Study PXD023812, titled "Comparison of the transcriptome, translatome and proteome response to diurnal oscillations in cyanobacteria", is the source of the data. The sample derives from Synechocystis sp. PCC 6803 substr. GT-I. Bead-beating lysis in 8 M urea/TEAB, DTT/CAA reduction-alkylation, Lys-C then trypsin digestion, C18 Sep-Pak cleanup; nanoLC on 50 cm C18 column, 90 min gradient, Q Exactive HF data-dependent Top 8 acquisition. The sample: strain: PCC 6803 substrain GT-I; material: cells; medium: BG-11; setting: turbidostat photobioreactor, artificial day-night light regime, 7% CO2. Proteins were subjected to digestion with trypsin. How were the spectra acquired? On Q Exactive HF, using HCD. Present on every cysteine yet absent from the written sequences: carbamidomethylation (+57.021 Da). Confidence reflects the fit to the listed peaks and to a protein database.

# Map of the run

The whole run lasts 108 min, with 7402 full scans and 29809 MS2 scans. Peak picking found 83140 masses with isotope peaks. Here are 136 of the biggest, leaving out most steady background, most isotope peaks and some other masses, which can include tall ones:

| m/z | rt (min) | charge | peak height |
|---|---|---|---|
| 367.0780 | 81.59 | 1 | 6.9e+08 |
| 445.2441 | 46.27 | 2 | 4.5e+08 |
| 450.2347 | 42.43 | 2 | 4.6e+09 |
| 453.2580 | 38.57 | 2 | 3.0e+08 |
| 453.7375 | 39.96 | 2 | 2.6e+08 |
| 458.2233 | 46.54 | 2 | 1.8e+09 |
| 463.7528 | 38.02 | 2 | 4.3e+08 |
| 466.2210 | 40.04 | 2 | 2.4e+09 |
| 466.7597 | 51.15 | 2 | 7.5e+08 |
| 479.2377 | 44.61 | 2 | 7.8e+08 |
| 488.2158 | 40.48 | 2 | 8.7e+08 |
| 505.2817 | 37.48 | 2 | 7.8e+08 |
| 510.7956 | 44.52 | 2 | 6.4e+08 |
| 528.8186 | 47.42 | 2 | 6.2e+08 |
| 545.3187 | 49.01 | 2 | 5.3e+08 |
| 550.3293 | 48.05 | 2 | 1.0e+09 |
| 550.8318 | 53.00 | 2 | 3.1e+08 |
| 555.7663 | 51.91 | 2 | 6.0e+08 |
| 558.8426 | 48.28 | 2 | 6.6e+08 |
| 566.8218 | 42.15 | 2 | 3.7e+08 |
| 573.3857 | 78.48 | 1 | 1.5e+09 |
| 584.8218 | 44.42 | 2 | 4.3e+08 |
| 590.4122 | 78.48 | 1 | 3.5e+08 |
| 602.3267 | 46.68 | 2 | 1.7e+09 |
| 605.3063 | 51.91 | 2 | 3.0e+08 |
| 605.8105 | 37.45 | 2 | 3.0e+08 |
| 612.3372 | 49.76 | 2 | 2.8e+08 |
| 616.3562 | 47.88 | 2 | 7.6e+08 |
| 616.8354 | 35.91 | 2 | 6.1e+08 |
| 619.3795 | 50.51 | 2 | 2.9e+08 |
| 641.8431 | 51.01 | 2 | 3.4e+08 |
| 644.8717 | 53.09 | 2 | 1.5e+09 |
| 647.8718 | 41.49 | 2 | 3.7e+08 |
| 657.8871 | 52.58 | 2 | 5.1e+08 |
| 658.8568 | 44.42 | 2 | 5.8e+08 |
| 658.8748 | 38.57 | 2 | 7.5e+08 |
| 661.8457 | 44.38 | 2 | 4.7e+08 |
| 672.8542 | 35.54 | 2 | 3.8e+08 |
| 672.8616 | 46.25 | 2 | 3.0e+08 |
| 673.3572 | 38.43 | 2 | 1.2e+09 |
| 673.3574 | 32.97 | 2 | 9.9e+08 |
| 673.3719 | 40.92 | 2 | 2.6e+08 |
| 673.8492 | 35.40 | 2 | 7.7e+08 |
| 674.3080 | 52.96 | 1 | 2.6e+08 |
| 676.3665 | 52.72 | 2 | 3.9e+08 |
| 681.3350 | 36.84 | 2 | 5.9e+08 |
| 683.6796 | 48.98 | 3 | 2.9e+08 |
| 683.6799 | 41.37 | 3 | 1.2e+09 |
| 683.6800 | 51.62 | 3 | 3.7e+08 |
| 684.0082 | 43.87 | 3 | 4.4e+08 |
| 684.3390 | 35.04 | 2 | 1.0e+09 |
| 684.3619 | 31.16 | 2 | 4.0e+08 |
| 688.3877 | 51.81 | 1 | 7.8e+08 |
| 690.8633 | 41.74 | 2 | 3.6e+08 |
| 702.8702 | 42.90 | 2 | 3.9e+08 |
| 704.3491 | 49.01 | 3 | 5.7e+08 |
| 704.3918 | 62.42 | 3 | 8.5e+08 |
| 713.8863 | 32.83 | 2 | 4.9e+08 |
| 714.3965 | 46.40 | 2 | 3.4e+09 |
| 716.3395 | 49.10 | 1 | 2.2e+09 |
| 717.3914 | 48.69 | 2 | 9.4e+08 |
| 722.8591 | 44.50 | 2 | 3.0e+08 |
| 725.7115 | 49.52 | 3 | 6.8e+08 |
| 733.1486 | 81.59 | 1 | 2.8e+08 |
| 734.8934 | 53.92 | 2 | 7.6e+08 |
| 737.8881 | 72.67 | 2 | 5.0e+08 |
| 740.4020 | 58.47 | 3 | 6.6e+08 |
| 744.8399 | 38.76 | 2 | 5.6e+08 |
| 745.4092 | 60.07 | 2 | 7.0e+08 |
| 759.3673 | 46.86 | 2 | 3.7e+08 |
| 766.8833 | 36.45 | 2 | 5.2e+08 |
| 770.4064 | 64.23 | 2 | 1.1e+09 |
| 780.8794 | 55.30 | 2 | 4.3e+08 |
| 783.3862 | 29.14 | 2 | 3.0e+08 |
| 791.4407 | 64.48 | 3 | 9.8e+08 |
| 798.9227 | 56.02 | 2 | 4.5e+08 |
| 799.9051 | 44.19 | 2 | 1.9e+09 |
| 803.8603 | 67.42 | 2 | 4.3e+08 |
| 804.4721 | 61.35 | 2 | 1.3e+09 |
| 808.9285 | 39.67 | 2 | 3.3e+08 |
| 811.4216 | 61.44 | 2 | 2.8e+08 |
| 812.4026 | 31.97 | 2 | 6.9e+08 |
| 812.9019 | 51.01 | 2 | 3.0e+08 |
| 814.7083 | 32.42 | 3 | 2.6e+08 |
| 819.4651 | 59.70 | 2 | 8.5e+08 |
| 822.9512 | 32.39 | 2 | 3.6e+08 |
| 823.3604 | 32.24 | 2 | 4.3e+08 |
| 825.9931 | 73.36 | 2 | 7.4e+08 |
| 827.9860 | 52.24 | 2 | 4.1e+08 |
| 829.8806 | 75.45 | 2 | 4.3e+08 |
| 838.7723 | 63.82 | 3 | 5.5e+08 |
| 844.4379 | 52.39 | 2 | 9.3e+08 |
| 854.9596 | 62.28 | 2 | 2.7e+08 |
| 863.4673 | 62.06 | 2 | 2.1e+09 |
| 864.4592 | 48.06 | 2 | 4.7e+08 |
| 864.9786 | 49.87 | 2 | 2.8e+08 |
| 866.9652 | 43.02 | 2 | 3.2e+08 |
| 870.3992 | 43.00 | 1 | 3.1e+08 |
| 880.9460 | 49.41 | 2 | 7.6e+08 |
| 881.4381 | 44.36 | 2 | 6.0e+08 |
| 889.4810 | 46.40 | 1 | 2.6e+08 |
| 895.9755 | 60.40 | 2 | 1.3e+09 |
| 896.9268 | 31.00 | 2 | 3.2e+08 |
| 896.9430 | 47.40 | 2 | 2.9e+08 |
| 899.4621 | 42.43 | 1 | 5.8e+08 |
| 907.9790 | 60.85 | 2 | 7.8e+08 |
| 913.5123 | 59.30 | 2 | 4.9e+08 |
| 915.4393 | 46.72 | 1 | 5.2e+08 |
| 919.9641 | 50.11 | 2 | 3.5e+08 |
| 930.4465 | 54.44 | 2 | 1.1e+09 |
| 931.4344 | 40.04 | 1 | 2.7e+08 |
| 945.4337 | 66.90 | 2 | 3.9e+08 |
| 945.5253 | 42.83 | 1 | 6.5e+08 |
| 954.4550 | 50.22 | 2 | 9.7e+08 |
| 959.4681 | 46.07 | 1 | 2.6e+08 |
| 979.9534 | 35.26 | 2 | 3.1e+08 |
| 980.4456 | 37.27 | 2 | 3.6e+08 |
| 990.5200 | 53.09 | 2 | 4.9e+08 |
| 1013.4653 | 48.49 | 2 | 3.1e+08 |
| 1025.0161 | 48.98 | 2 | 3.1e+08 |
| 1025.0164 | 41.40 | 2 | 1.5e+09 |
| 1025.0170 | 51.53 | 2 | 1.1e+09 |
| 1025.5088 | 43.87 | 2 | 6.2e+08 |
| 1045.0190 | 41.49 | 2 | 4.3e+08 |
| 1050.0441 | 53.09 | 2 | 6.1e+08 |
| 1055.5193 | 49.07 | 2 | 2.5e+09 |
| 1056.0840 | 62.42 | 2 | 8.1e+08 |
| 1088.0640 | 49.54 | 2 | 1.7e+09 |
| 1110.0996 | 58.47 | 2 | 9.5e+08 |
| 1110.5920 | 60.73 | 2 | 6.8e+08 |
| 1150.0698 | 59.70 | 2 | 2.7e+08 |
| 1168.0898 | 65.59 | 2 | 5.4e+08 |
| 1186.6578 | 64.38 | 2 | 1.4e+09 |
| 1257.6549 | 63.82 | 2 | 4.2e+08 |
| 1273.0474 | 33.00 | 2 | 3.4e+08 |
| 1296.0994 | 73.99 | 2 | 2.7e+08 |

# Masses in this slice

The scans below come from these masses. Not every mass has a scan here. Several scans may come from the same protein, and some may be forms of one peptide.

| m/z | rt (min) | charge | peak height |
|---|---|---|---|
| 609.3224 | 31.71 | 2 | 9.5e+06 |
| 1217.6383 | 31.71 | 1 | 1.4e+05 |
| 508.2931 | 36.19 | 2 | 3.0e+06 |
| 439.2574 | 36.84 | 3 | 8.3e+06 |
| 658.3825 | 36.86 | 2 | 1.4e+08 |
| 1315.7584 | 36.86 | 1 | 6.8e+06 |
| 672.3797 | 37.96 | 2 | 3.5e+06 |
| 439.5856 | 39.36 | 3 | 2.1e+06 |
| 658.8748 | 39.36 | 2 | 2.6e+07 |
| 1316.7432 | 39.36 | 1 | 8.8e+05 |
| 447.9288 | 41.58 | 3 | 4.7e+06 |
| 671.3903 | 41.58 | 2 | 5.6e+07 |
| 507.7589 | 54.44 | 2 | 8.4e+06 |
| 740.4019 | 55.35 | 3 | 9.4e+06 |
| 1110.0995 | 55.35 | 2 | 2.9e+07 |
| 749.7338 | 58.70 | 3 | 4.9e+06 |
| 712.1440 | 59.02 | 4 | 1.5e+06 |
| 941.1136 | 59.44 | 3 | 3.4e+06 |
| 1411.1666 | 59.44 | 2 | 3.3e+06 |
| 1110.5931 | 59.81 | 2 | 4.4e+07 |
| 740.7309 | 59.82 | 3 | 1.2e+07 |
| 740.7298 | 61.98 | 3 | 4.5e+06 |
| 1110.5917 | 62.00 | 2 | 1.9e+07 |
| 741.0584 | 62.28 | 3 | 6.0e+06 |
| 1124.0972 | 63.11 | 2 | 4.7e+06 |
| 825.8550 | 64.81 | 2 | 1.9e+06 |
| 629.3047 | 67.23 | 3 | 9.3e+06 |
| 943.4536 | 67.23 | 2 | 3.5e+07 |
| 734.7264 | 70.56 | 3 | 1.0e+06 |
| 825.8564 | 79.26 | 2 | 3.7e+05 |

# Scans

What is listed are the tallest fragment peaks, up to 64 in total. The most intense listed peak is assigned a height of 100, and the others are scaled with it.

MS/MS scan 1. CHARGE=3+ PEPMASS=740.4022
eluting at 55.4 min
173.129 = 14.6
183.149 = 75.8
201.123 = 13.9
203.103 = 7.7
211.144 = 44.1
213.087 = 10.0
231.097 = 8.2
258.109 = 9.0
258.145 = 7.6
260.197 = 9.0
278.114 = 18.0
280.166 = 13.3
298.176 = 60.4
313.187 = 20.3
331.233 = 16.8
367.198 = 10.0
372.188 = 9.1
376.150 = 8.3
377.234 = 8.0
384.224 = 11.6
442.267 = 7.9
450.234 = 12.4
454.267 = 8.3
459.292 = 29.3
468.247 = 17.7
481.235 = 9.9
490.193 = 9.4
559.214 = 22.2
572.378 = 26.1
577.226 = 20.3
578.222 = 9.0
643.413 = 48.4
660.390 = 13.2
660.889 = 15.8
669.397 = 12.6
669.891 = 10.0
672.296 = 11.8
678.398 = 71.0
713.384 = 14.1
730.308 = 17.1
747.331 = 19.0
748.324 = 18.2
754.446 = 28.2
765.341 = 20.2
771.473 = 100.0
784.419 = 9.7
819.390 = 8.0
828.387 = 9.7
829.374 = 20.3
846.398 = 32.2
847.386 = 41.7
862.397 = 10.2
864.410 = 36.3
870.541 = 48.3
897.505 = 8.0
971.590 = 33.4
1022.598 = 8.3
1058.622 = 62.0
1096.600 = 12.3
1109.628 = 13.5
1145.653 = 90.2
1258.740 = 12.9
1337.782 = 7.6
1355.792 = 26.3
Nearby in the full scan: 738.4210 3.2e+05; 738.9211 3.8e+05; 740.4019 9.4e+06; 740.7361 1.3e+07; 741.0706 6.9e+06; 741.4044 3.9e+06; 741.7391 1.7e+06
Putative peptide: ETYNSLGVPISSTVQAIQAIK (99%)
Protein: Allophycocyanin beta chain (apcB, Q01952)
Annotated peaks:
y2 260.197
y3 331.233
y4 459.292
y5 572.378
y6 643.413
y7 771.473
y8 870.541
y9 971.590
y10 1058.622
y11 1145.653
y12 1258.740
y13 1355.792
y13^2 678.398
b2 231.097
b7 765.341
b8 864.410
y4-NH3 442.267
y7-NH3 754.446
y13-H2O 1337.782
y13-H2O^2 669.397
y13-NH3^2 669.891
b2-H2O 213.087
b3-H2O 376.150
b4-H2O 490.193
b5-H2O 577.226
b7-H2O 747.331
b8-H2O 846.398
b8-NH3 847.386
a2 203.103
internal-SL-CO 173.129
internal-PI-CO 183.149
internal-SL 201.123
internal-PI 211.144
internal-SLG 258.145
internal-YN 278.114
internal-PIS-H2O 280.166
internal-PIS 298.176
internal-QAI 313.187
internal-NSLG 372.188
internal-AIQA 384.224

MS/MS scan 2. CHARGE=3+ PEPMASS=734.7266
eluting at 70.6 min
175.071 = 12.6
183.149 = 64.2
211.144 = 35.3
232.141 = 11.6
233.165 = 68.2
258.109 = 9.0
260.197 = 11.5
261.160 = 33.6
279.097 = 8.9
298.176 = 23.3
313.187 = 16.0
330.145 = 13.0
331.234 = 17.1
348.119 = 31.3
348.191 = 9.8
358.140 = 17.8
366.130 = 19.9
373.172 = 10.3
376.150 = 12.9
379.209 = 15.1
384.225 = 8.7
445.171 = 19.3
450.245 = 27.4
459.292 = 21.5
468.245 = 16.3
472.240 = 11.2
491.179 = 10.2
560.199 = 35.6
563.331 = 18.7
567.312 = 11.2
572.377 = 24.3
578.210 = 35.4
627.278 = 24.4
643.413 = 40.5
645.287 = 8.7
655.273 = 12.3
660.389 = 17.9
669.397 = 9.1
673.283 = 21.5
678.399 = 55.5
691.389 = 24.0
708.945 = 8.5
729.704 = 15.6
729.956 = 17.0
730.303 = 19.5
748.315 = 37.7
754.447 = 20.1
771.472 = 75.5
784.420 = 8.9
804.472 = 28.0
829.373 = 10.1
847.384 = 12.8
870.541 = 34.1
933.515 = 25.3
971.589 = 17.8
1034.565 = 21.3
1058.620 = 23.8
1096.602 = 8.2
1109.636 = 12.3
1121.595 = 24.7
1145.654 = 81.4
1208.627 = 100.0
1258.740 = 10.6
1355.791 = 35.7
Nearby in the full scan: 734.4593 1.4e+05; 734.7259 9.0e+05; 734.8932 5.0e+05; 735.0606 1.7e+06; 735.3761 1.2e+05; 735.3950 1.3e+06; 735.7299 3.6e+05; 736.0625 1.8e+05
Relative to scan 1, this peptide measures about 17.03 Da lighter. Shared peaks include that scan's y7, y8, y9, y10, y11, y12, y13 and y13^2. Moved by the same mass: that scan's b7 to 748.315, b8 to 847.384.
Putative peptide: ETYN[Ammonia-loss]SLGVPISSTVQAIQAIK (75%)
Protein: Allophycocyanin beta chain (apcB, Q01952), if the peptide is right
Annotated peaks:
y2 260.197
y3 331.234
y4 459.292
y5 572.377
y6 643.413
y7 771.472
y8 870.541
y9 971.589
y10 1058.620
y11 1145.654
y12 1258.740
y13 1355.791
y13^2 678.399
b4 491.179
b5 578.210
b7 748.315
b8 847.384
y7-NH3 754.447
y13-H2O^2 669.397
y16-NH3^2 804.472
b3-H2O 376.150
b5-H2O 560.199
b6-H2O 673.283
b7-H2O 730.303
b8-H2O 829.373
internal-SS 175.071
internal-PI-CO 183.149
internal-PI 211.144
internal-PIS 298.176
internal-QAI 313.187
internal-YN[Ammonia-loss]S 348.119
internal-AIQA 384.225

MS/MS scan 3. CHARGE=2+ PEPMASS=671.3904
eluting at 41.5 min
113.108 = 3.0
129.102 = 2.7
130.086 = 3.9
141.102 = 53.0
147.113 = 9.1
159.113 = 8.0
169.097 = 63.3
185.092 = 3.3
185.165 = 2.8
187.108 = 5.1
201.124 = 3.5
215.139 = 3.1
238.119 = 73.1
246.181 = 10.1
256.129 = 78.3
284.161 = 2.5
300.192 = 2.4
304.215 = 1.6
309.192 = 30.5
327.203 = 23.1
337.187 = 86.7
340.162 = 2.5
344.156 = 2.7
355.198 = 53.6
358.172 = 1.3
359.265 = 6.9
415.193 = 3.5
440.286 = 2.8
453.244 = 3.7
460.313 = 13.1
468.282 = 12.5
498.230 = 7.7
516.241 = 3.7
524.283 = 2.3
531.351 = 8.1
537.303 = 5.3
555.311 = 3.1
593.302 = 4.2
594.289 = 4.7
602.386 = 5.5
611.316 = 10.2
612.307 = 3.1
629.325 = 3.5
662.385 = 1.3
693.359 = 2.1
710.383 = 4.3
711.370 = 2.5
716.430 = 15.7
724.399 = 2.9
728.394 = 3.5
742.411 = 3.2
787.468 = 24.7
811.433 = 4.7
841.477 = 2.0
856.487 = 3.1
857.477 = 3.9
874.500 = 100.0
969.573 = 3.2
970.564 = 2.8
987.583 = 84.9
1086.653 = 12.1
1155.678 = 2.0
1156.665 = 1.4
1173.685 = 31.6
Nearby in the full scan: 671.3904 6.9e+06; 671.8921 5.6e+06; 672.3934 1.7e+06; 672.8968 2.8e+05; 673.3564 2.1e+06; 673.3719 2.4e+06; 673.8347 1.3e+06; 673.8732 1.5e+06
Putative peptide: [Delta:H(2)C(2)]-AASVISANAATIVK (85%)
Protein: Allophycocyanin beta chain (apcB, Q01952)
Annotated peaks:
y1 147.113
y2 246.181
y3 359.265
y4 460.313
y5 531.351
y6 602.386
y7 716.430
y8 787.468
y9 874.500
y10 987.583
y11 1086.653
y12 1173.685
b2 169.097
b3 256.129
b4 355.198
b5 468.282
b6 555.311
b9 811.433
y1-H2O 129.102
y1-NH3 130.086
y9-H2O 856.487
y9-NH3 857.477
y10-H2O 969.573
y10-NH3 970.564
y12-H2O 1155.678
y12-NH3 1156.665
b3-H2O 238.119
b4-H2O 337.187
b6-H2O 537.303
a2 141.102
a4 327.203
a5 440.286
parent-H2O^2 662.385
internal-SV-CO 159.113
internal-SV 187.108
internal-IS 201.124
internal-TI 215.139
internal-SVI 300.192
internal-SANA 344.156
internal-NAAT 358.172

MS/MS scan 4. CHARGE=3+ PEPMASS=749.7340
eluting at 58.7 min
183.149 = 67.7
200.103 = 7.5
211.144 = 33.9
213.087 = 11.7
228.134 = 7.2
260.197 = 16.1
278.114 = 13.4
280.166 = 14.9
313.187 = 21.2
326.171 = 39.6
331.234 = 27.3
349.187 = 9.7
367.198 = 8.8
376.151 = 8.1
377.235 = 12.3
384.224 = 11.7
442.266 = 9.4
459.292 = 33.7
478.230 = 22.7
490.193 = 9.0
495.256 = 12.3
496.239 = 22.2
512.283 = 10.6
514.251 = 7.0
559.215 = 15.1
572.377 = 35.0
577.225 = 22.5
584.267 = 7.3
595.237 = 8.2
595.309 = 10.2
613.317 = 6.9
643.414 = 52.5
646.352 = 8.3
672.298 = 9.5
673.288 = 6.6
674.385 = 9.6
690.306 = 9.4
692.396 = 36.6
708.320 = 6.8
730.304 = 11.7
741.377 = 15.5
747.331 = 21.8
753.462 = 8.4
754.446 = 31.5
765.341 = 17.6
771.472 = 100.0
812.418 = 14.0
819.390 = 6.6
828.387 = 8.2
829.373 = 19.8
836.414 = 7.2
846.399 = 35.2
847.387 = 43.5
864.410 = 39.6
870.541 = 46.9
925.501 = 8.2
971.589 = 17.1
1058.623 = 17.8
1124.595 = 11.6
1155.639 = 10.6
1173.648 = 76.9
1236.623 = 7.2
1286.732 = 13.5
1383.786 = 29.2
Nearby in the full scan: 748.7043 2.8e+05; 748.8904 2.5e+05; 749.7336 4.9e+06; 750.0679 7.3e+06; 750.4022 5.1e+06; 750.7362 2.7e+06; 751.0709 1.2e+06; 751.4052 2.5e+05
Against scan 1, the neutral mass is about 28.00 Da heavier. Shared peaks include scan 1's y3, y4, y5, y6, y7, y8, y9 and y10. Moved by the same mass, divided by the ion's charge: that scan's y11 to 1173.648, y12 to 1286.732, y13 to 1383.786, y13^2 to 692.396.
Putative peptide: ETYNSLGVPIS[Formyl]STVQAIQAIK (85%)
Protein: Allophycocyanin beta chain (apcB, Q01952)
Annotated peaks:
y2 260.197
y3 331.234
y4 459.292
y5 572.377
y6 643.414
y7 771.472
y8 870.541
y9 971.589
y10 1058.623
y11 1173.648
y12 1286.732
y13 1383.786
y13^2 692.396
b5 595.237
b6 708.320
b7 765.341
b8 864.410
y4-NH3 442.266
y7-NH3 754.446
y11-H2O 1155.639
b2-H2O 213.087
b3-H2O 376.151
b4-H2O 490.193
b5-H2O 577.225
b6-H2O 690.306
b7-H2O 747.331
b8-H2O 846.399
b8-NH3 847.387
a8 836.414
internal-PI-CO 183.149
internal-QA 200.103
internal-PI 211.144
internal-VQ 228.134
internal-YN 278.114
internal-QAI 313.187
internal-PIS[Formyl] 326.171
internal-AIQA 384.224
internal-YNSL 478.230
internal-PIS[Formyl]ST 514.251
internal-PIS[Formyl]STV 613.317

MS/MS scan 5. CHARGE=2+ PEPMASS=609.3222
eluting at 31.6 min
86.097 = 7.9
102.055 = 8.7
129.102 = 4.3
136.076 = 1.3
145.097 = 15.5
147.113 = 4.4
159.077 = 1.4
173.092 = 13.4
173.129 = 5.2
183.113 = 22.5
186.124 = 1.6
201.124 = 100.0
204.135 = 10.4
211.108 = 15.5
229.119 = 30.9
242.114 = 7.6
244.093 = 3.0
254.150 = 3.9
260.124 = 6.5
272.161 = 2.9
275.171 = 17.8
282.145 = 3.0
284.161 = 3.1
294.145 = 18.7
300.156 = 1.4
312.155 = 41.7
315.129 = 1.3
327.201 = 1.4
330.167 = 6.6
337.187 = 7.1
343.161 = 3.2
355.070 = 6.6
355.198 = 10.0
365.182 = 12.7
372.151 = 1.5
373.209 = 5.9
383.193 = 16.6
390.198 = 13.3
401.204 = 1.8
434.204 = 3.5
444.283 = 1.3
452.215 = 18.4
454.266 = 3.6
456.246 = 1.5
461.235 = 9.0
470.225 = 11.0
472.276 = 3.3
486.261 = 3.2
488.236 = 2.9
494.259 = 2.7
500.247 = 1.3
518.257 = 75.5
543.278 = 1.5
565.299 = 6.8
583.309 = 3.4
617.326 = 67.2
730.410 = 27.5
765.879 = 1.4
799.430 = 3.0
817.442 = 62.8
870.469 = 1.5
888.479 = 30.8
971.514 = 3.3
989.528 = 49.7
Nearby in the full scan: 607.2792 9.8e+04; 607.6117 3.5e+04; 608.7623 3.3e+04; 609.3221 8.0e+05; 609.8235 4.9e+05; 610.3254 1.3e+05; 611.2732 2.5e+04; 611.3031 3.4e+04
Putative peptide: EVTASLVGADAGK (99%)
Protein: Allophycocyanin beta chain (apcB, Q01952)
Annotated peaks:
y1 147.113
y2 204.135
y3 275.171
y4 390.198
y5 461.235
y6 518.257
y7 617.326
y8 730.410
y9 817.442
y10 888.479
y11 989.528
b2 229.119
b3 330.167
b4 401.204
b5 488.236
y1-H2O 129.102
y2-H2O 186.124
y6-H2O 500.247
y9-H2O 799.430
y10-H2O 870.469
y11-H2O 971.514
y11-H2O^2 486.261
b2-H2O 211.108
b3-H2O 312.155
b4-H2O 383.193
b5-H2O 470.225
b6-H2O 583.309
a1 102.055
a2 201.124
a4 373.209
internal-TA-CO 145.097
internal-AS 159.077
internal-TA 173.092
internal-TAS-H2O 242.114
internal-GAD 244.093
internal-VTA-H2O 254.150
internal-TAS 260.124
internal-VTA 272.161
internal-GADA 315.129
internal-VGAD 343.161
L/I immonium 86.097

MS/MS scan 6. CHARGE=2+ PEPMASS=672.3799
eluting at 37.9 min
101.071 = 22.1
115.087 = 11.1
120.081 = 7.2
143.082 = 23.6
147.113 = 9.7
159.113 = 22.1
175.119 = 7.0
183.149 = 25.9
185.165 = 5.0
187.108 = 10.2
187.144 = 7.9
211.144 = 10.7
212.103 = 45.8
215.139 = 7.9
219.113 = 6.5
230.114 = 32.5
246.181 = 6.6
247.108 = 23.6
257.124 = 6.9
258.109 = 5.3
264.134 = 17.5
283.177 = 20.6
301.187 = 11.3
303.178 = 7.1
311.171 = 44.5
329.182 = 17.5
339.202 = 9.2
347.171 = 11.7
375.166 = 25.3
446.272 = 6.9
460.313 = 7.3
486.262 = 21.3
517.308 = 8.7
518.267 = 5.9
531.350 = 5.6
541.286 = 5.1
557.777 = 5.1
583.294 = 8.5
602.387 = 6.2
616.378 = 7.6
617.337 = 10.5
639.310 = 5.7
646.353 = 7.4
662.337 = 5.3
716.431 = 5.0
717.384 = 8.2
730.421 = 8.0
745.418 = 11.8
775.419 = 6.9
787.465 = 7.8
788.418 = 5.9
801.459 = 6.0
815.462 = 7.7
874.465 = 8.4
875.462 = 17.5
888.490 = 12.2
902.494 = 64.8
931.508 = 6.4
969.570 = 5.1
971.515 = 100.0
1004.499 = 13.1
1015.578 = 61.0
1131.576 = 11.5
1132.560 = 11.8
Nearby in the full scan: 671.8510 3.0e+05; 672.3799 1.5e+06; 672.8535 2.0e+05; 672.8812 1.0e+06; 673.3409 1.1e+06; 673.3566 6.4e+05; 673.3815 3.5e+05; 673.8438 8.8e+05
Relative to scan 3, this peptide measures about 1.98 Da heavier. Shared peaks include scan 3's y1, y2, y4, y5, y6, y7 and y8.
Putative peptide: AASVIS[Formyl]ANAATIVK (85%)
Protein: Allophycocyanin beta chain (apcB, Q01952)
Annotated peaks:
y1 147.113
y2 246.181
y4 460.313
y5 531.350
y6 602.387
y7 716.431
y8 787.465
y9 902.494
y10 1015.578
b2 143.082
b3 230.114
b4 329.182
b3-H2O 212.103
b4-H2O 311.171
a2 115.087
a4 301.187
internal-ANA 257.124

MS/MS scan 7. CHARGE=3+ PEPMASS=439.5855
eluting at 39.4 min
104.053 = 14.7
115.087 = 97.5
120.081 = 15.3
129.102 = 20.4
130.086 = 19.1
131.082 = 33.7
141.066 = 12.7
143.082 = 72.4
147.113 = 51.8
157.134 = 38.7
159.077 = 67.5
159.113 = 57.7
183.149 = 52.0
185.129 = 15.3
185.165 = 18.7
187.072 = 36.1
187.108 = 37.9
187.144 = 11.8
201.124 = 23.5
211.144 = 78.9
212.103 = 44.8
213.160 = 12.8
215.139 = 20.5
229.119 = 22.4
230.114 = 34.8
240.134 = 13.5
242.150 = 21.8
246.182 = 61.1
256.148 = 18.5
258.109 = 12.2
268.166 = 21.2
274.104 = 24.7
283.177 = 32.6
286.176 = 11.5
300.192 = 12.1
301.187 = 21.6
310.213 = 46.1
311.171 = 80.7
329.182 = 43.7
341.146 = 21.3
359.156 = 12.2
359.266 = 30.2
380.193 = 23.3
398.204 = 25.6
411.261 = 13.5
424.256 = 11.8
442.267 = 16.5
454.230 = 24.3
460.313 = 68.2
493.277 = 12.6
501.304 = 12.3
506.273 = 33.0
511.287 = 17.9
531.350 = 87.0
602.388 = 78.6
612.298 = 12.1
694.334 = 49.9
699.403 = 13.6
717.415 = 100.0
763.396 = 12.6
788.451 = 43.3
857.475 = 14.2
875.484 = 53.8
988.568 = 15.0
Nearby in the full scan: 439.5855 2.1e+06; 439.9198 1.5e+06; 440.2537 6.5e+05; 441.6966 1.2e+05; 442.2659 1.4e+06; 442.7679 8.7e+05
Compared with scan 3, the neutral mass is about 25.03 Da lighter. Shared peaks include scan 3's y1, y2, y3, y4, y5 and y6.
Putative peptide: AASVISAN[Deamidated]AATIVK (99%)
Protein: Allophycocyanin beta chain (apcB, Q01952)
Annotated peaks:
y1 147.113
y2 246.182
y3 359.266
y4 460.313
y5 531.350
y6 602.388
y7 717.415
y8 788.451
y9 875.484
y10 988.568
b2 143.082
b3 230.114
b4 329.182
b5 442.267
y1-H2O 129.102
y1-NH3 130.086
y7-H2O 699.403
y9-H2O 857.475
b3-H2O 212.103
b4-H2O 311.171
b5-H2O 424.256
b6-H2O 511.287
a2 115.087
a4 301.187
internal-AS-CO 131.082
internal-AS-H2O 141.066
internal-AS 159.077
internal-SV-CO 159.113
internal-VI-CO 185.165
internal-AN[Deamidated] 187.072
internal-SV 187.108
internal-TI-CO 187.144
internal-IS 201.124
internal-VI 213.160
internal-TI 215.139
internal-AN[Deamidated]A 258.109
internal-ATI-H2O 268.166
internal-SAN[Deamidated] 274.104
internal-ATI 286.176
internal-SVI 300.192
internal-N[Deamidated]AAT 359.156

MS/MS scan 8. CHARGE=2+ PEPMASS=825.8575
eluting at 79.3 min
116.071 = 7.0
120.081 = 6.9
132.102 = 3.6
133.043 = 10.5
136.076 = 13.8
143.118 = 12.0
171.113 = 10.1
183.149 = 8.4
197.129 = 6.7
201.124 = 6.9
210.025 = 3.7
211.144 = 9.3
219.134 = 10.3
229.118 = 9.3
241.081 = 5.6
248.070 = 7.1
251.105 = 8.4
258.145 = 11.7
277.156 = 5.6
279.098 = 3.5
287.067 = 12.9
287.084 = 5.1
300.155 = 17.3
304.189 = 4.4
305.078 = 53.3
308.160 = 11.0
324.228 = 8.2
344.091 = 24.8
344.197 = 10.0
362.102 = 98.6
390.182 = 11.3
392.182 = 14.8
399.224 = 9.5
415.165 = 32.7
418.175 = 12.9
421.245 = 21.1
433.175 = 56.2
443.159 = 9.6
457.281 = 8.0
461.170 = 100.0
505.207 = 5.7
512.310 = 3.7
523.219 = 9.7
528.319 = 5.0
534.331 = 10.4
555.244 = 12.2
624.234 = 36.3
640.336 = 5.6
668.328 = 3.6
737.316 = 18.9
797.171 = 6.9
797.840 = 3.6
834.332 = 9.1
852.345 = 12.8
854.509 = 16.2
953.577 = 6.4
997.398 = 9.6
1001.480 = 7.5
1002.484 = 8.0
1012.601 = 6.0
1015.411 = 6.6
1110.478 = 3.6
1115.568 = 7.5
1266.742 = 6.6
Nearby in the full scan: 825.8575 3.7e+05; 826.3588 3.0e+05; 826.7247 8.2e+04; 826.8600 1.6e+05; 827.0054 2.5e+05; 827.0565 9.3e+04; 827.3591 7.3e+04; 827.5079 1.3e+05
Putative peptide: [Formyl]-EM[Oxidation]GVYLDYICSGLS (90%)
Protein: Allophycocyanin beta chain (apcB, Q01952)
Annotated peaks:
y2 219.134
y5 523.219
b2 305.078
b3 362.102
b4 461.170
b5 624.234
b6 737.316
b7 852.345
b8 1015.411
y2-H2O 201.124
y3-H2O 258.145
y5-H2O 505.207
b2-CH4SO 241.081
b2-H2O 287.067
b3-H2O 344.091
b4-H2O 443.159
b7-H2O 834.332
b8-H2O 997.398
b9-H2O 1110.478
a4 433.175
internal-GL-CO 143.118
internal-GL 171.113
internal-LD 229.118
internal-CS 248.070
internal-DY-CO 251.105
internal-YL 277.156
internal-DY 279.098
internal-YLD 392.182
internal-ICSG 418.175
internal-YLDY 555.244
C(cam) immonium 133.043
Y immonium 136.076

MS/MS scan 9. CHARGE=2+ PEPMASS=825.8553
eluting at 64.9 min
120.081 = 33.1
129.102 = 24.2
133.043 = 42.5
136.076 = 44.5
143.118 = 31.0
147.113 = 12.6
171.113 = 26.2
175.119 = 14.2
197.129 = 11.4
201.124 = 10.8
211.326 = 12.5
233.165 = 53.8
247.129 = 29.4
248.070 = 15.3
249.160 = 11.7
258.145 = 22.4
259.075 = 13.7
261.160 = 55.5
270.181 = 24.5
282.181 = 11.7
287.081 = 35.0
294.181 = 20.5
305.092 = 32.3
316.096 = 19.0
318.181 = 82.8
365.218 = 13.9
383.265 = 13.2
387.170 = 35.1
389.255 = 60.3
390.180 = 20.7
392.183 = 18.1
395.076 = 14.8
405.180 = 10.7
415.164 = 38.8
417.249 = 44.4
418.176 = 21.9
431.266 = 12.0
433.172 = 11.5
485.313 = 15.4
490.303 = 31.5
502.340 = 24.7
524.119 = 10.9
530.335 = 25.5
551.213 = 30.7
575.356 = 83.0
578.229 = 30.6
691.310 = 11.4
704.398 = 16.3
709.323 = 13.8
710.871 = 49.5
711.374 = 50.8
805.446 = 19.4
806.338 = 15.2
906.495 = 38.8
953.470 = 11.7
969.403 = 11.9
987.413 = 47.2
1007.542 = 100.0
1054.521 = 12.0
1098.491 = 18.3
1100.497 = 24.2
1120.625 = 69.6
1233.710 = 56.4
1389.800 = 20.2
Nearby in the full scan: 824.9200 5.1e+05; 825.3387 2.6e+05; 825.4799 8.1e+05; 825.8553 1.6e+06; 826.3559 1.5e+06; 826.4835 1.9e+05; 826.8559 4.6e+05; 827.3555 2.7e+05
Putative peptide: EM[Oxidation]GVYLDYICS[Formyl]GLS (25%); else EM[Oxidation]GVYLDYICSGLS[Formyl] (15%)
Protein: Allophycocyanin beta chain (apcB, Q01952), if the peptide is right
Annotated peaks, assuming the first:
y5 551.213
b4 433.172
b6 709.323
b8 987.413
b9 1100.497
y2-H2O 201.124
y3-H2O 258.145
b2-H2O 259.075
b3-H2O 316.096
b4-H2O 415.164
b5-H2O 578.229
b6-H2O 691.310
b7-H2O 806.338
b8-H2O 969.403
a4 405.180
C(cam) immonium 133.043
Y immonium 136.076

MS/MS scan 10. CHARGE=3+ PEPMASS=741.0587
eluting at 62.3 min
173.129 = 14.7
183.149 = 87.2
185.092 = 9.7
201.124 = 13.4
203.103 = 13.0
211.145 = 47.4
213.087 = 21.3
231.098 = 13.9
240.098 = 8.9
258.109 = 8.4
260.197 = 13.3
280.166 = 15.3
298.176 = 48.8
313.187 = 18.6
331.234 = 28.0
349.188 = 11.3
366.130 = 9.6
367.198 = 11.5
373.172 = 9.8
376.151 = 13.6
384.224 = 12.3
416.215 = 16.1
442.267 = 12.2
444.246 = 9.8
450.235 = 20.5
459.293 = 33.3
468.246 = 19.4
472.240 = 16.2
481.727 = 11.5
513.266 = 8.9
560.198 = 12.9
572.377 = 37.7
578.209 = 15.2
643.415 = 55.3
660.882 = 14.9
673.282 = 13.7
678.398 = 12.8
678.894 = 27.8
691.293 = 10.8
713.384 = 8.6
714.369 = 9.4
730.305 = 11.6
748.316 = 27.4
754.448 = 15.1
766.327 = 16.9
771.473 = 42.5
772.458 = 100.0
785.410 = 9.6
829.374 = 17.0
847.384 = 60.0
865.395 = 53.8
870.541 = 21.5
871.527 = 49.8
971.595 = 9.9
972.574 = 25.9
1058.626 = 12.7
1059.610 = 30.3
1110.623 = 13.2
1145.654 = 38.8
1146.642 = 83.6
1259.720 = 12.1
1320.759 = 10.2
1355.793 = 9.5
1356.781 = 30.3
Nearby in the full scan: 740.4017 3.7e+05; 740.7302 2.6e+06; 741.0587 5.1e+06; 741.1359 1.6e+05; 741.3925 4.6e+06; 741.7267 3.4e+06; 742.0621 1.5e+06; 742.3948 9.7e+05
Compared with scan 1, the neutral mass is about 1.97 Da heavier. Recurring here: that scan's b2, y2, y3, y4, y5 and y6.
Putative peptide: ETYN[Deamidated]SLGVPISSTVQ[Deamidated]AIQAIK (95%)
Protein: Allophycocyanin beta chain (apcB, Q01952)
Annotated peaks:
y2 260.197
y3 331.234
y4 459.293
y5 572.377
y6 643.415
y7 772.458
y8 871.527
y9 972.574
y10 1059.610
y11 1146.642
y12 1259.720
y13 1356.781
y13^2 678.894
b2 231.098
b7 766.327
b8 865.395
y4-NH3 442.267
b2-H2O 213.087
b3-H2O 376.151
b5-H2O 578.209
b6-H2O 691.293
b7-H2O 748.316
b8-H2O 847.384
a2 203.103
internal-SL-CO 173.129
internal-PI-CO 183.149
internal-SL 201.124
internal-PI 211.145
internal-PIS-H2O 280.166
internal-PIS 298.176
internal-AIQ 313.187
internal-YN[Deamidated]S 366.130
internal-N[Deamidated]SLG 373.172
internal-AIQA 384.224

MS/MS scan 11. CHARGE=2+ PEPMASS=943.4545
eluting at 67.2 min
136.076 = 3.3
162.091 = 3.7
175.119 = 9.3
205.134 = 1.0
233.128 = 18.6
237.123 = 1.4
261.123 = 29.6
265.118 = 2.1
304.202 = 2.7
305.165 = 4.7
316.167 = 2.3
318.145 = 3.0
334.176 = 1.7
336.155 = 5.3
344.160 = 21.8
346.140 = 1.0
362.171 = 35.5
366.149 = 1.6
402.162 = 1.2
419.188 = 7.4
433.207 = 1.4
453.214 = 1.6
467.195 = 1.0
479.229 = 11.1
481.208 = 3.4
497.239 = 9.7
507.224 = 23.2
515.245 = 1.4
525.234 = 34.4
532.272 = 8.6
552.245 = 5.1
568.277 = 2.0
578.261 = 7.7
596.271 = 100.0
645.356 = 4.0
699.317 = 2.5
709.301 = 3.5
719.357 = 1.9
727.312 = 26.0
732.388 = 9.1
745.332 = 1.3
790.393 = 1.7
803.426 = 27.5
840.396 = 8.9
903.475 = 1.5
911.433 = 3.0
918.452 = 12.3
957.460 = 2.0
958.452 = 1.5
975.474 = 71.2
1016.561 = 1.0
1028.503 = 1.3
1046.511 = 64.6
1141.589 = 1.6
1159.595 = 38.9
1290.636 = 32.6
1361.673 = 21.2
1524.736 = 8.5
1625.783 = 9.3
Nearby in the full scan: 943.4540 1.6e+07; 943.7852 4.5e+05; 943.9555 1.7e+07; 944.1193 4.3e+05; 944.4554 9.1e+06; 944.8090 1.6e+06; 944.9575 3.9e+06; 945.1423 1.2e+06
Putative peptide: [Delta:H(2)C(2)]-YATYAMLAGDASILDER (90%)
Protein: Allophycocyanin beta chain (apcB, Q01952)
Annotated peaks:
y1 175.119
y3 419.188
y4 532.272
y5 645.356
y6 732.388
y7 803.426
y8 918.452
y9 975.474
y10 1046.511
y11 1159.595
y12 1290.636
y13 1361.673
y14 1524.736
y15 1625.783
b2 261.123
b3 362.171
b4 525.234
b5 596.271
b6 727.312
b7 840.396
b8 911.433
y3-NH3 402.162
y4-NH3 515.245
y9-H2O 957.460
y9-NH3 958.452
y10-H2O 1028.503
y11-H2O 1141.589
b3-H2O 344.160
b4-H2O 507.224
b5-H2O 578.261
b6-H2O 709.301
a1 162.091
a2 233.128
a3 334.176
a4 497.239
a5 568.277
a6 699.317
internal-TY-CO 237.123
internal-TY 265.118
internal-AML 316.167
internal-ATY-H2O 318.145
internal-ATY 336.155
internal-YAM 366.149
internal-TYAM 467.195
internal-YAML 479.229
Y immonium 136.076

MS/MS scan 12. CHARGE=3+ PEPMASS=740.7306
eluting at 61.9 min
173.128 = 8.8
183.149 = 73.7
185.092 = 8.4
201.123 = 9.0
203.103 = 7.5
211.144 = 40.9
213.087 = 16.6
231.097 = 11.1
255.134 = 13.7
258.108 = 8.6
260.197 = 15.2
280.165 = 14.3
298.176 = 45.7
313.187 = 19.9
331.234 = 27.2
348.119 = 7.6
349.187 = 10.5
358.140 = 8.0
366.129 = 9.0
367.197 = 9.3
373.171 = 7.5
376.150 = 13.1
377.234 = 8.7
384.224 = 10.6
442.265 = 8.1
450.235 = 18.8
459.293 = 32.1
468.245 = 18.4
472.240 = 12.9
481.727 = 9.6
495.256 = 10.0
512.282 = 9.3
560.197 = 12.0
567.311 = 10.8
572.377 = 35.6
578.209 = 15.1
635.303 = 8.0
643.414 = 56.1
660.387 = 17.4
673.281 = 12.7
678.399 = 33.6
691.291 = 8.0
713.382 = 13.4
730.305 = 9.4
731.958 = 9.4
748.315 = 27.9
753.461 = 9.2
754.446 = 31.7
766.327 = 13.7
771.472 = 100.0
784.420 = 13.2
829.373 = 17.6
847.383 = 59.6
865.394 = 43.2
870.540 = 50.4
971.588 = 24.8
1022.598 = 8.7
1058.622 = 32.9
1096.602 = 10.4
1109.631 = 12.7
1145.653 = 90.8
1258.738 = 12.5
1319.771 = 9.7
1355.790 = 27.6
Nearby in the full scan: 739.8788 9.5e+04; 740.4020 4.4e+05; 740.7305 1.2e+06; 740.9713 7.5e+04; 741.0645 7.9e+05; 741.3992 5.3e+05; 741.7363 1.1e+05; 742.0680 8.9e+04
Relative to scan 10, this peptide measures about 0.98 Da lighter. Recurring here: scan 10's b2, b7, b8, y2, y3, y4, y5 and y6. Moved by the same mass: that scan's y7 to 771.472, y8 to 870.540, y9 to 971.588, y10 to 1058.622, y11 to 1145.653.
Putative peptide: ETYN[Deamidated]SLGVPISSTVQAIQAIK (95%)
Protein: Allophycocyanin beta chain (apcB, Q01952)
Annotated peaks:
y2 260.197
y3 331.234
y4 459.293
y5 572.377
y6 643.414
y7 771.472
y8 870.540
y9 971.588
y10 1058.622
y11 1145.653
y12 1258.738
y13 1355.790
y13^2 678.399
b2 231.097
b7 766.327
b8 865.394
y4-NH3 442.265
y7-NH3 754.446
b2-H2O 213.087
b3-H2O 376.150
b5-H2O 578.209
b6-H2O 691.291
b7-H2O 748.315
b8-H2O 847.383
a2 203.103
internal-SL-CO 173.128
internal-PI-CO 183.149
internal-SL 201.123
internal-PI 211.144
internal-PIS-H2O 280.165
internal-PIS 298.176
internal-QAI 313.187
internal-YN[Deamidated]S-H2O 348.119
internal-YN[Deamidated]S 366.129
internal-N[Deamidated]SLG 373.171
internal-AIQA 384.224

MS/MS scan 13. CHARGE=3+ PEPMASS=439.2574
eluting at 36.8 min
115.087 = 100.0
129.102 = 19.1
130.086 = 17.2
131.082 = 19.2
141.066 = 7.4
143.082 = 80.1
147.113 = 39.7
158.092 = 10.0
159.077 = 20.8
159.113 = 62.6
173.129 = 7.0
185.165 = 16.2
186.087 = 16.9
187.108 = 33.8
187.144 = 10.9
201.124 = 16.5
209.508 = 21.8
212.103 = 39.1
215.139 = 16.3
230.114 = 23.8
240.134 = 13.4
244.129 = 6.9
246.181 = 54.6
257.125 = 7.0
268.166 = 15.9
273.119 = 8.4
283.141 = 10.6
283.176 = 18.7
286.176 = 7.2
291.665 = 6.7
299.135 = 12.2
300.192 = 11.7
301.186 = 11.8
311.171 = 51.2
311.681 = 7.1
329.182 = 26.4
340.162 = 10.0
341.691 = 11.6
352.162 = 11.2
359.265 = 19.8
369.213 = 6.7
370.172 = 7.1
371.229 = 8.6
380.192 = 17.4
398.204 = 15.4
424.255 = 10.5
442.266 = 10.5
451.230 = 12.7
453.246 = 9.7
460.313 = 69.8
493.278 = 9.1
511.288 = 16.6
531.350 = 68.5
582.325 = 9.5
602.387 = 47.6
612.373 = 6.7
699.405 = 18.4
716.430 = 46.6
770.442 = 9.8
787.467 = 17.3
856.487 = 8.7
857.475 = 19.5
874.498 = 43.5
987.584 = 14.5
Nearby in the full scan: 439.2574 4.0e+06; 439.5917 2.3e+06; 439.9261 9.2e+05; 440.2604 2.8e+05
Relative to scan 7, this peptide measures about 0.98 Da lighter. Shared peaks include scan 7's b4, b5, y1, y2, y3, y4, y5 and y6. Shifted by that mass: that scan's y7 to 716.430, y8 to 787.467, y9 to 874.498, y10 to 987.584.
Putative peptide: AASVISANAATIVK (99%)
Protein: Allophycocyanin beta chain (apcB, Q01952)
Annotated peaks:
y1 147.113
y2 246.181
y3 359.265
y4 460.313
y5 531.350
y6 602.387
y7 716.430
y8 787.467
y9 874.498
y10 987.584
b2 143.082
b3 230.114
b4 329.182
b5 442.266
y1-H2O 129.102
y1-NH3 130.086
y7-NH3 699.405
y8-NH3 770.442
y9-H2O 856.487
y9-NH3 857.475
b3-H2O 212.103
b4-H2O 311.171
b5-H2O 424.255
b6-H2O 511.288
b7-H2O 582.325
a2 115.087
a4 301.186
internal-AS-CO 131.082
internal-AS-H2O 141.066
internal-AN-CO 158.092
internal-AS 159.077
internal-SV-CO 159.113
internal-IS-CO 173.129
internal-AN 186.087
internal-SV 187.108
internal-TI-CO 187.144
internal-IS 201.124
internal-TI 215.139
internal-AAT 244.129
internal-ANA 257.125
internal-ATI-H2O 268.166
internal-SAN 273.119
internal-ATI 286.176
internal-SVI 300.192
internal-ASVI 371.229

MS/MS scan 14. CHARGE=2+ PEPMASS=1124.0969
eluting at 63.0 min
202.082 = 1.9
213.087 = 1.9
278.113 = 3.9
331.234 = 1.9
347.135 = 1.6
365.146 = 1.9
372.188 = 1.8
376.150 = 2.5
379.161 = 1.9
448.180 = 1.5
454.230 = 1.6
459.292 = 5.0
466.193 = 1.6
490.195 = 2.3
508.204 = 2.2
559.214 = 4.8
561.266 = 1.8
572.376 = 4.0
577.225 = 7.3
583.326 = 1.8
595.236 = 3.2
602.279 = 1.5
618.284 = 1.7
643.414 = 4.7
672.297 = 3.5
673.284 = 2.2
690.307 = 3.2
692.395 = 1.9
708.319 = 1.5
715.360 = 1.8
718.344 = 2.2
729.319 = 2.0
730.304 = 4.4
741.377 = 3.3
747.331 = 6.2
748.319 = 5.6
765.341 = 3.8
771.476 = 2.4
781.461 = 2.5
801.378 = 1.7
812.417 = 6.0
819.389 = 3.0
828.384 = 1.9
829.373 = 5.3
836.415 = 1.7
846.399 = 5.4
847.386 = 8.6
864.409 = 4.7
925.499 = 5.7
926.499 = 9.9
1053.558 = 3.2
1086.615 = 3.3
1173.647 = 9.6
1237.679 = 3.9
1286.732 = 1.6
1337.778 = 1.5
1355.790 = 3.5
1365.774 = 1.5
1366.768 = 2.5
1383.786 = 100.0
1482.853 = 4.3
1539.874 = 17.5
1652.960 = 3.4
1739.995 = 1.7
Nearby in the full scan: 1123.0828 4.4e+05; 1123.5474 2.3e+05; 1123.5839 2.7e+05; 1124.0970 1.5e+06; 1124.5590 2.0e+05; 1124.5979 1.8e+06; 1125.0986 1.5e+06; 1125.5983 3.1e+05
The same neutral mass as scan 4, at another charge, but 4 min later. A modification may sit on another residue here, which would move the fragments between the two sites. The peaks in common include scan 4's y4, y5, y6, y7, y11, y12, y13 and y13^2.
Putative peptide: ETYNSLGVPISS[Formyl]TVQAIQAIK (50%); else ETYNSLGVPISST[Formyl]VQAIQAIK (35%)
Protein: Allophycocyanin beta chain (apcB, Q01952)
Annotated peaks, assuming the first:
y3 331.234
y4 459.292
y5 572.376
y6 643.414
y7 771.476
y10 1086.615
y11 1173.647
y12 1286.732
y13 1383.786
y13^2 692.395
y14 1482.853
y15 1539.874
y16 1652.960
y17 1739.995
b4 508.204
b5 595.236
b6 708.319
b7 765.341
b8 864.409
y13-H2O 1365.774
y13-NH3 1366.768
b2-H2O 213.087
b3-H2O 376.150
b4-H2O 490.195
b5-H2O 577.225
b6-H2O 690.307
b7-H2O 747.331
b7-NH3 748.319
b8-H2O 846.399
b8-NH3 847.386
a8 836.415
internal-NS 202.082
internal-YN 278.113
internal-YNS-H2O 347.135
internal-YNS 365.146
internal-NSLG 372.188
internal-TYN 379.161
internal-TYNS 466.193

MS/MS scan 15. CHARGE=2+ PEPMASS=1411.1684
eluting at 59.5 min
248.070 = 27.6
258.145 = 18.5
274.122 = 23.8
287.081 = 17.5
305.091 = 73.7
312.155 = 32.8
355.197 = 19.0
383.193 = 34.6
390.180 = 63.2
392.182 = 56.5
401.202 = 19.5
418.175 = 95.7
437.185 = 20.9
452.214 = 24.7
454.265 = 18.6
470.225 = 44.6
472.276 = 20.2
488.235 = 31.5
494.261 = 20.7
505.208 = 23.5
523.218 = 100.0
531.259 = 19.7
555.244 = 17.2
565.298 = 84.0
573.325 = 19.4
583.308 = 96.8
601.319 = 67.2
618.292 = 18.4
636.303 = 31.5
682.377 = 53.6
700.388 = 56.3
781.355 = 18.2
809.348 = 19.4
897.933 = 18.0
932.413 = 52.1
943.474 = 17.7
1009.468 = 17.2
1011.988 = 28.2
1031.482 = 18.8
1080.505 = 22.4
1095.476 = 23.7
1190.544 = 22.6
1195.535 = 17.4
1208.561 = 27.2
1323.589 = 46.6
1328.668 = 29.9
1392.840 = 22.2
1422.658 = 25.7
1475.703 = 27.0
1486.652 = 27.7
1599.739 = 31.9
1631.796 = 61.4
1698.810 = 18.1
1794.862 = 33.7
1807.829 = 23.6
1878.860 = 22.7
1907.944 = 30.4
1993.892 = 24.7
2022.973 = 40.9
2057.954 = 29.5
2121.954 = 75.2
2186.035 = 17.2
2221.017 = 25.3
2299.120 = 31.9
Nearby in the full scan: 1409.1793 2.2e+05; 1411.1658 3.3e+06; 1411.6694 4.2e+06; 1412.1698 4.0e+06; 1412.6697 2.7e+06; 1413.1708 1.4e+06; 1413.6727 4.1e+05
Compared with scan 8, this peptide measures about 1170.62 Da heavier. Shared peaks include scan 8's y5. Shifted by that mass: that scan's b2 to 1475.703 (b15 here), b4 to 1631.796 (b17 here), b5 to 1794.862 (b18 here), b6 to 1907.944 (b19 here), b7 to 2022.973 (b20 here).
Putative peptide: EVTASLVGADAGKEM[Oxidation]GVYLDYICSGLS (99%)
Protein: Allophycocyanin beta chain (apcB, Q01952)
Annotated peaks:
y5 523.218
y6 636.303
y10 1190.544
y16 1807.829
y17 1878.860
y18 1993.892
y20 2121.954
y21 2221.017
b4 401.202
b5 488.235
b6 601.319
b7 700.388
b10 943.474
b14 1328.668
b15 1475.703
b17 1631.796
b18 1794.862
b18^2 897.933
b19 1907.944
b20 2022.973
b20^2 1011.988
b21 2186.035
b22 2299.120
y3-H2O 258.145
y5-H2O 505.208
y6-H2O 618.292
y7-H2O 781.355
y9-H2O 1009.468
y20-CH4SO 2057.954
b3-H2O 312.155
b4-H2O 383.193
b5-H2O 470.225
b6-H2O 583.308
b7-H2O 682.377
a6 573.325
internal-CS 248.070
internal-IC 274.122
internal-CSG-H2O 287.081
internal-CSG 305.091
internal-YLD 392.182
internal-ICSG 418.175
internal-YIC 437.185
internal-YLDY 555.244

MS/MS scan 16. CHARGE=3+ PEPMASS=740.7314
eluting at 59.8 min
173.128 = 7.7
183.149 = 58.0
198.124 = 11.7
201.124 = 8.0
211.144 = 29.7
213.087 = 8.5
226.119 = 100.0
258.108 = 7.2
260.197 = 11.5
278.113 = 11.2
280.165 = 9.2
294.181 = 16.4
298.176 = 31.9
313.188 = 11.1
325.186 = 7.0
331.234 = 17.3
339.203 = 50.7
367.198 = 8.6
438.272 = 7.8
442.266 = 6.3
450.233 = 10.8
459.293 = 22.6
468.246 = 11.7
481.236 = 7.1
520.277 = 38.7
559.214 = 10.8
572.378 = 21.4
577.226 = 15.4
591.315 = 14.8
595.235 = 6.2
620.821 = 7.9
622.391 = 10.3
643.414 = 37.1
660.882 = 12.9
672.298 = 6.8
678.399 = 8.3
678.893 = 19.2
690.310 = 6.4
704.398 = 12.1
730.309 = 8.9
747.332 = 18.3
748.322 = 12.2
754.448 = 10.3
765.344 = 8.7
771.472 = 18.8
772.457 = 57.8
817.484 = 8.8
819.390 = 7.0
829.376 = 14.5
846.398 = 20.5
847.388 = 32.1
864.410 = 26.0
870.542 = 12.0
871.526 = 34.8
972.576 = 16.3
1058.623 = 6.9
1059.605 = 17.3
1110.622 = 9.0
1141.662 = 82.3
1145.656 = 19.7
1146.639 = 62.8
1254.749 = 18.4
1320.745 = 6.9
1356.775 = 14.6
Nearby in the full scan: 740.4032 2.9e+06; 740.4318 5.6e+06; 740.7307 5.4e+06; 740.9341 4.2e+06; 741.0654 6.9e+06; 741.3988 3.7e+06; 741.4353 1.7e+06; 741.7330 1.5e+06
The same precursor as scan 12, but 2 min earlier. A modification may sit on another residue here, which would move the fragments between the two sites. Shared peaks include scan 12's y2, y3, y4, y5 and y6.
Putative peptide: ETYNSLGVPISSTVQ[Deamidated]AIQAIK (98%)
Protein: Allophycocyanin beta chain (apcB, Q01952)
Annotated peaks:
y2 260.197
y3 331.234
y4 459.293
y5 572.378
y6 643.414
y7 772.457
y8 871.526
y9 972.576
y10 1059.605
y11 1146.639
y13 1356.775
y13^2 678.893
b5 595.235
b7 765.344
b8 864.410
y4-NH3 442.266
b2-H2O 213.087
b5-H2O 577.226
b6-H2O 690.310
b7-H2O 747.332
b7-NH3 748.322
b8-H2O 846.398
b8-NH3 847.388
internal-PIS-H2O 280.165
internal-PIS 298.176
internal-AIQ 313.188

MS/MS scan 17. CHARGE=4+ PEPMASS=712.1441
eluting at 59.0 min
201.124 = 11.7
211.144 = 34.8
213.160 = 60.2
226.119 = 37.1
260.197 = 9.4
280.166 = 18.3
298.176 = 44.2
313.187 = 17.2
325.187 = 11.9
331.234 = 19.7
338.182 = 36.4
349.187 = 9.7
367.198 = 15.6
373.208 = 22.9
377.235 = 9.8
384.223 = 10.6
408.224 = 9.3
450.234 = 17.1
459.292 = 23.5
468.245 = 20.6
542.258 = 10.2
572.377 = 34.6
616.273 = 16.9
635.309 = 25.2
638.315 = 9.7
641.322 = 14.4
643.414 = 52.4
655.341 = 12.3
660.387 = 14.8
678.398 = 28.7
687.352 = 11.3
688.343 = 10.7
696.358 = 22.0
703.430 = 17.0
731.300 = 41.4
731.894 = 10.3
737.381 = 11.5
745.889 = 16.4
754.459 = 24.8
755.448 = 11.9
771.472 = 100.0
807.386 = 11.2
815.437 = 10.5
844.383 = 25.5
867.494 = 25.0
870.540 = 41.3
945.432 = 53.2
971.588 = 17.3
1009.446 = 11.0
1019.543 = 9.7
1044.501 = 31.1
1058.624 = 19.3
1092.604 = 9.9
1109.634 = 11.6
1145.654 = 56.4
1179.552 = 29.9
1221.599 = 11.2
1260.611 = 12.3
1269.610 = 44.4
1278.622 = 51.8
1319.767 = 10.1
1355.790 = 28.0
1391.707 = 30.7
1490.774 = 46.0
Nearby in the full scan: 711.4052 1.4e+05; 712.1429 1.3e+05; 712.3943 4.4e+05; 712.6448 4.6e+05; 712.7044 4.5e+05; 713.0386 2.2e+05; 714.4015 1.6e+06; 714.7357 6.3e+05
Against scan 10, this peptide measures about 624.39 Da heavier. Recurring here: scan 10's y2, y3, y4, y5 and y6.
Putative peptide: VLN[Deamidated]GLKETYN[Deamidated]SLGVPISSTVQAIQAIK (60%)
Protein: Allophycocyanin beta chain (apcB, Q01952), if the peptide is right
Annotated peaks:
y2 260.197
y3 331.234
y4 459.292
y5 572.377
y6 643.414
y7 771.472
y8 870.540
y9 971.588
y10 1058.624
y11 1145.654
y13 1355.790
y13^2 678.398
b2 213.160
b9 1019.543
b11 1221.599
b13 1391.707
b13^2 696.358
b14 1490.774
b14^2 745.889
b4-H2O 367.198
b13-H2O^2 687.352
b14-NH3^2 737.381
internal-SL 201.124
internal-PI 211.144
internal-PIS-H2O 280.166
internal-PIS 298.176
internal-QAI 313.187
internal-AIQA 384.223

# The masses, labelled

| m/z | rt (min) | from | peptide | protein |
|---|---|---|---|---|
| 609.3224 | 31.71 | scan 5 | EVTASLVGADAGK | apcB |
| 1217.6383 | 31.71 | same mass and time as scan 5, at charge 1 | EVTASLVGADAGK | apcB |
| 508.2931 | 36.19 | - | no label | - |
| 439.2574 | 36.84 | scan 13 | AASVISANAATIVK | apcB |
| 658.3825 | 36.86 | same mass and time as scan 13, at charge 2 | AASVISANAATIVK | apcB |
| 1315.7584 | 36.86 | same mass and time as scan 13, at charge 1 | AASVISANAATIVK | apcB |
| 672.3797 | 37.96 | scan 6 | AASVIS[Formyl]ANAATIVK | apcB |
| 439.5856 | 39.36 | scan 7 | AASVISAN[Deamidated]AATIVK | apcB |
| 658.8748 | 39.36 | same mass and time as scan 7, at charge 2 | AASVISAN[Deamidated]AATIVK | apcB |
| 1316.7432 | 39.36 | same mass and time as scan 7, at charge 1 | AASVISAN[Deamidated]AATIVK | apcB |
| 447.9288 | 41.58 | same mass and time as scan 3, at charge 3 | [Delta:H(2)C(2)]-AASVISANAATIVK | apcB |
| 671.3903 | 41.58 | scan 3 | [Delta:H(2)C(2)]-AASVISANAATIVK | apcB |
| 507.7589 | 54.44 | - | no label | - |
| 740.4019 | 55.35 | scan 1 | ETYNSLGVPISSTVQAIQAIK | apcB |
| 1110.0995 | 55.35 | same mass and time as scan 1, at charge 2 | ETYNSLGVPISSTVQAIQAIK | apcB |
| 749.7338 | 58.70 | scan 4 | ETYNSLGVPIS[Formyl]STVQAIQAIK | apcB |
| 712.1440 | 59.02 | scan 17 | VLN[Deamidated]GLKETYN[Deamidated]SLGVPISSTVQAIQAIK (uncertain) | apcB, if the peptide is right |
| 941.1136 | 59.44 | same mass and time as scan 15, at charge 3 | EVTASLVGADAGKEM[Oxidation]GVYLDYICSGLS | apcB |
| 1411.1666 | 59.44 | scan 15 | EVTASLVGADAGKEM[Oxidation]GVYLDYICSGLS | apcB |
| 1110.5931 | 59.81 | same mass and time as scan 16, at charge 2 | ETYNSLGVPISSTVQ[Deamidated]AIQAIK | apcB |
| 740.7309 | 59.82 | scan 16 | ETYNSLGVPISSTVQ[Deamidated]AIQAIK | apcB |
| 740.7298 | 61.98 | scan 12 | ETYN[Deamidated]SLGVPISSTVQAIQAIK | apcB |
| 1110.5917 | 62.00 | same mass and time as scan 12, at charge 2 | ETYN[Deamidated]SLGVPISSTVQAIQAIK | apcB |
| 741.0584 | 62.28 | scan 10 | ETYN[Deamidated]SLGVPISSTVQ[Deamidated]AIQAIK | apcB |
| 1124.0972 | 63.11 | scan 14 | ETYNSLGVPISS[Formyl]TVQAIQAIK (site uncertain) | apcB |
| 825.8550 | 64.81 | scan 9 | EM[Oxidation]GVYLDYICS[Formyl]GLS (only a guess) | apcB, if the peptide is right |
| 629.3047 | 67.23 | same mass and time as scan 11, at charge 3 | [Delta:H(2)C(2)]-YATYAMLAGDASILDER | apcB |
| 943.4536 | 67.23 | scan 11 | [Delta:H(2)C(2)]-YATYAMLAGDASILDER | apcB |
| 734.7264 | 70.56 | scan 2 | ETYN[Ammonia-loss]SLGVPISSTVQAIQAIK (uncertain) | apcB, if the peptide is right |
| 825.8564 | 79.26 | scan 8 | [Formyl]-EM[Oxidation]GVYLDYICSGLS | apcB |

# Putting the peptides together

- Scans 1, 3, 4, 5, 6, 7, 8, 10, 11, 12, 13, 14, 15 and 16: 6 peptides of Allophycocyanin beta chain (apcB, Q01952). These scans cover residues 40-53, 91-107 and 114-161 of its 161 residues. Scans 2, 9 and 17 may belong here too.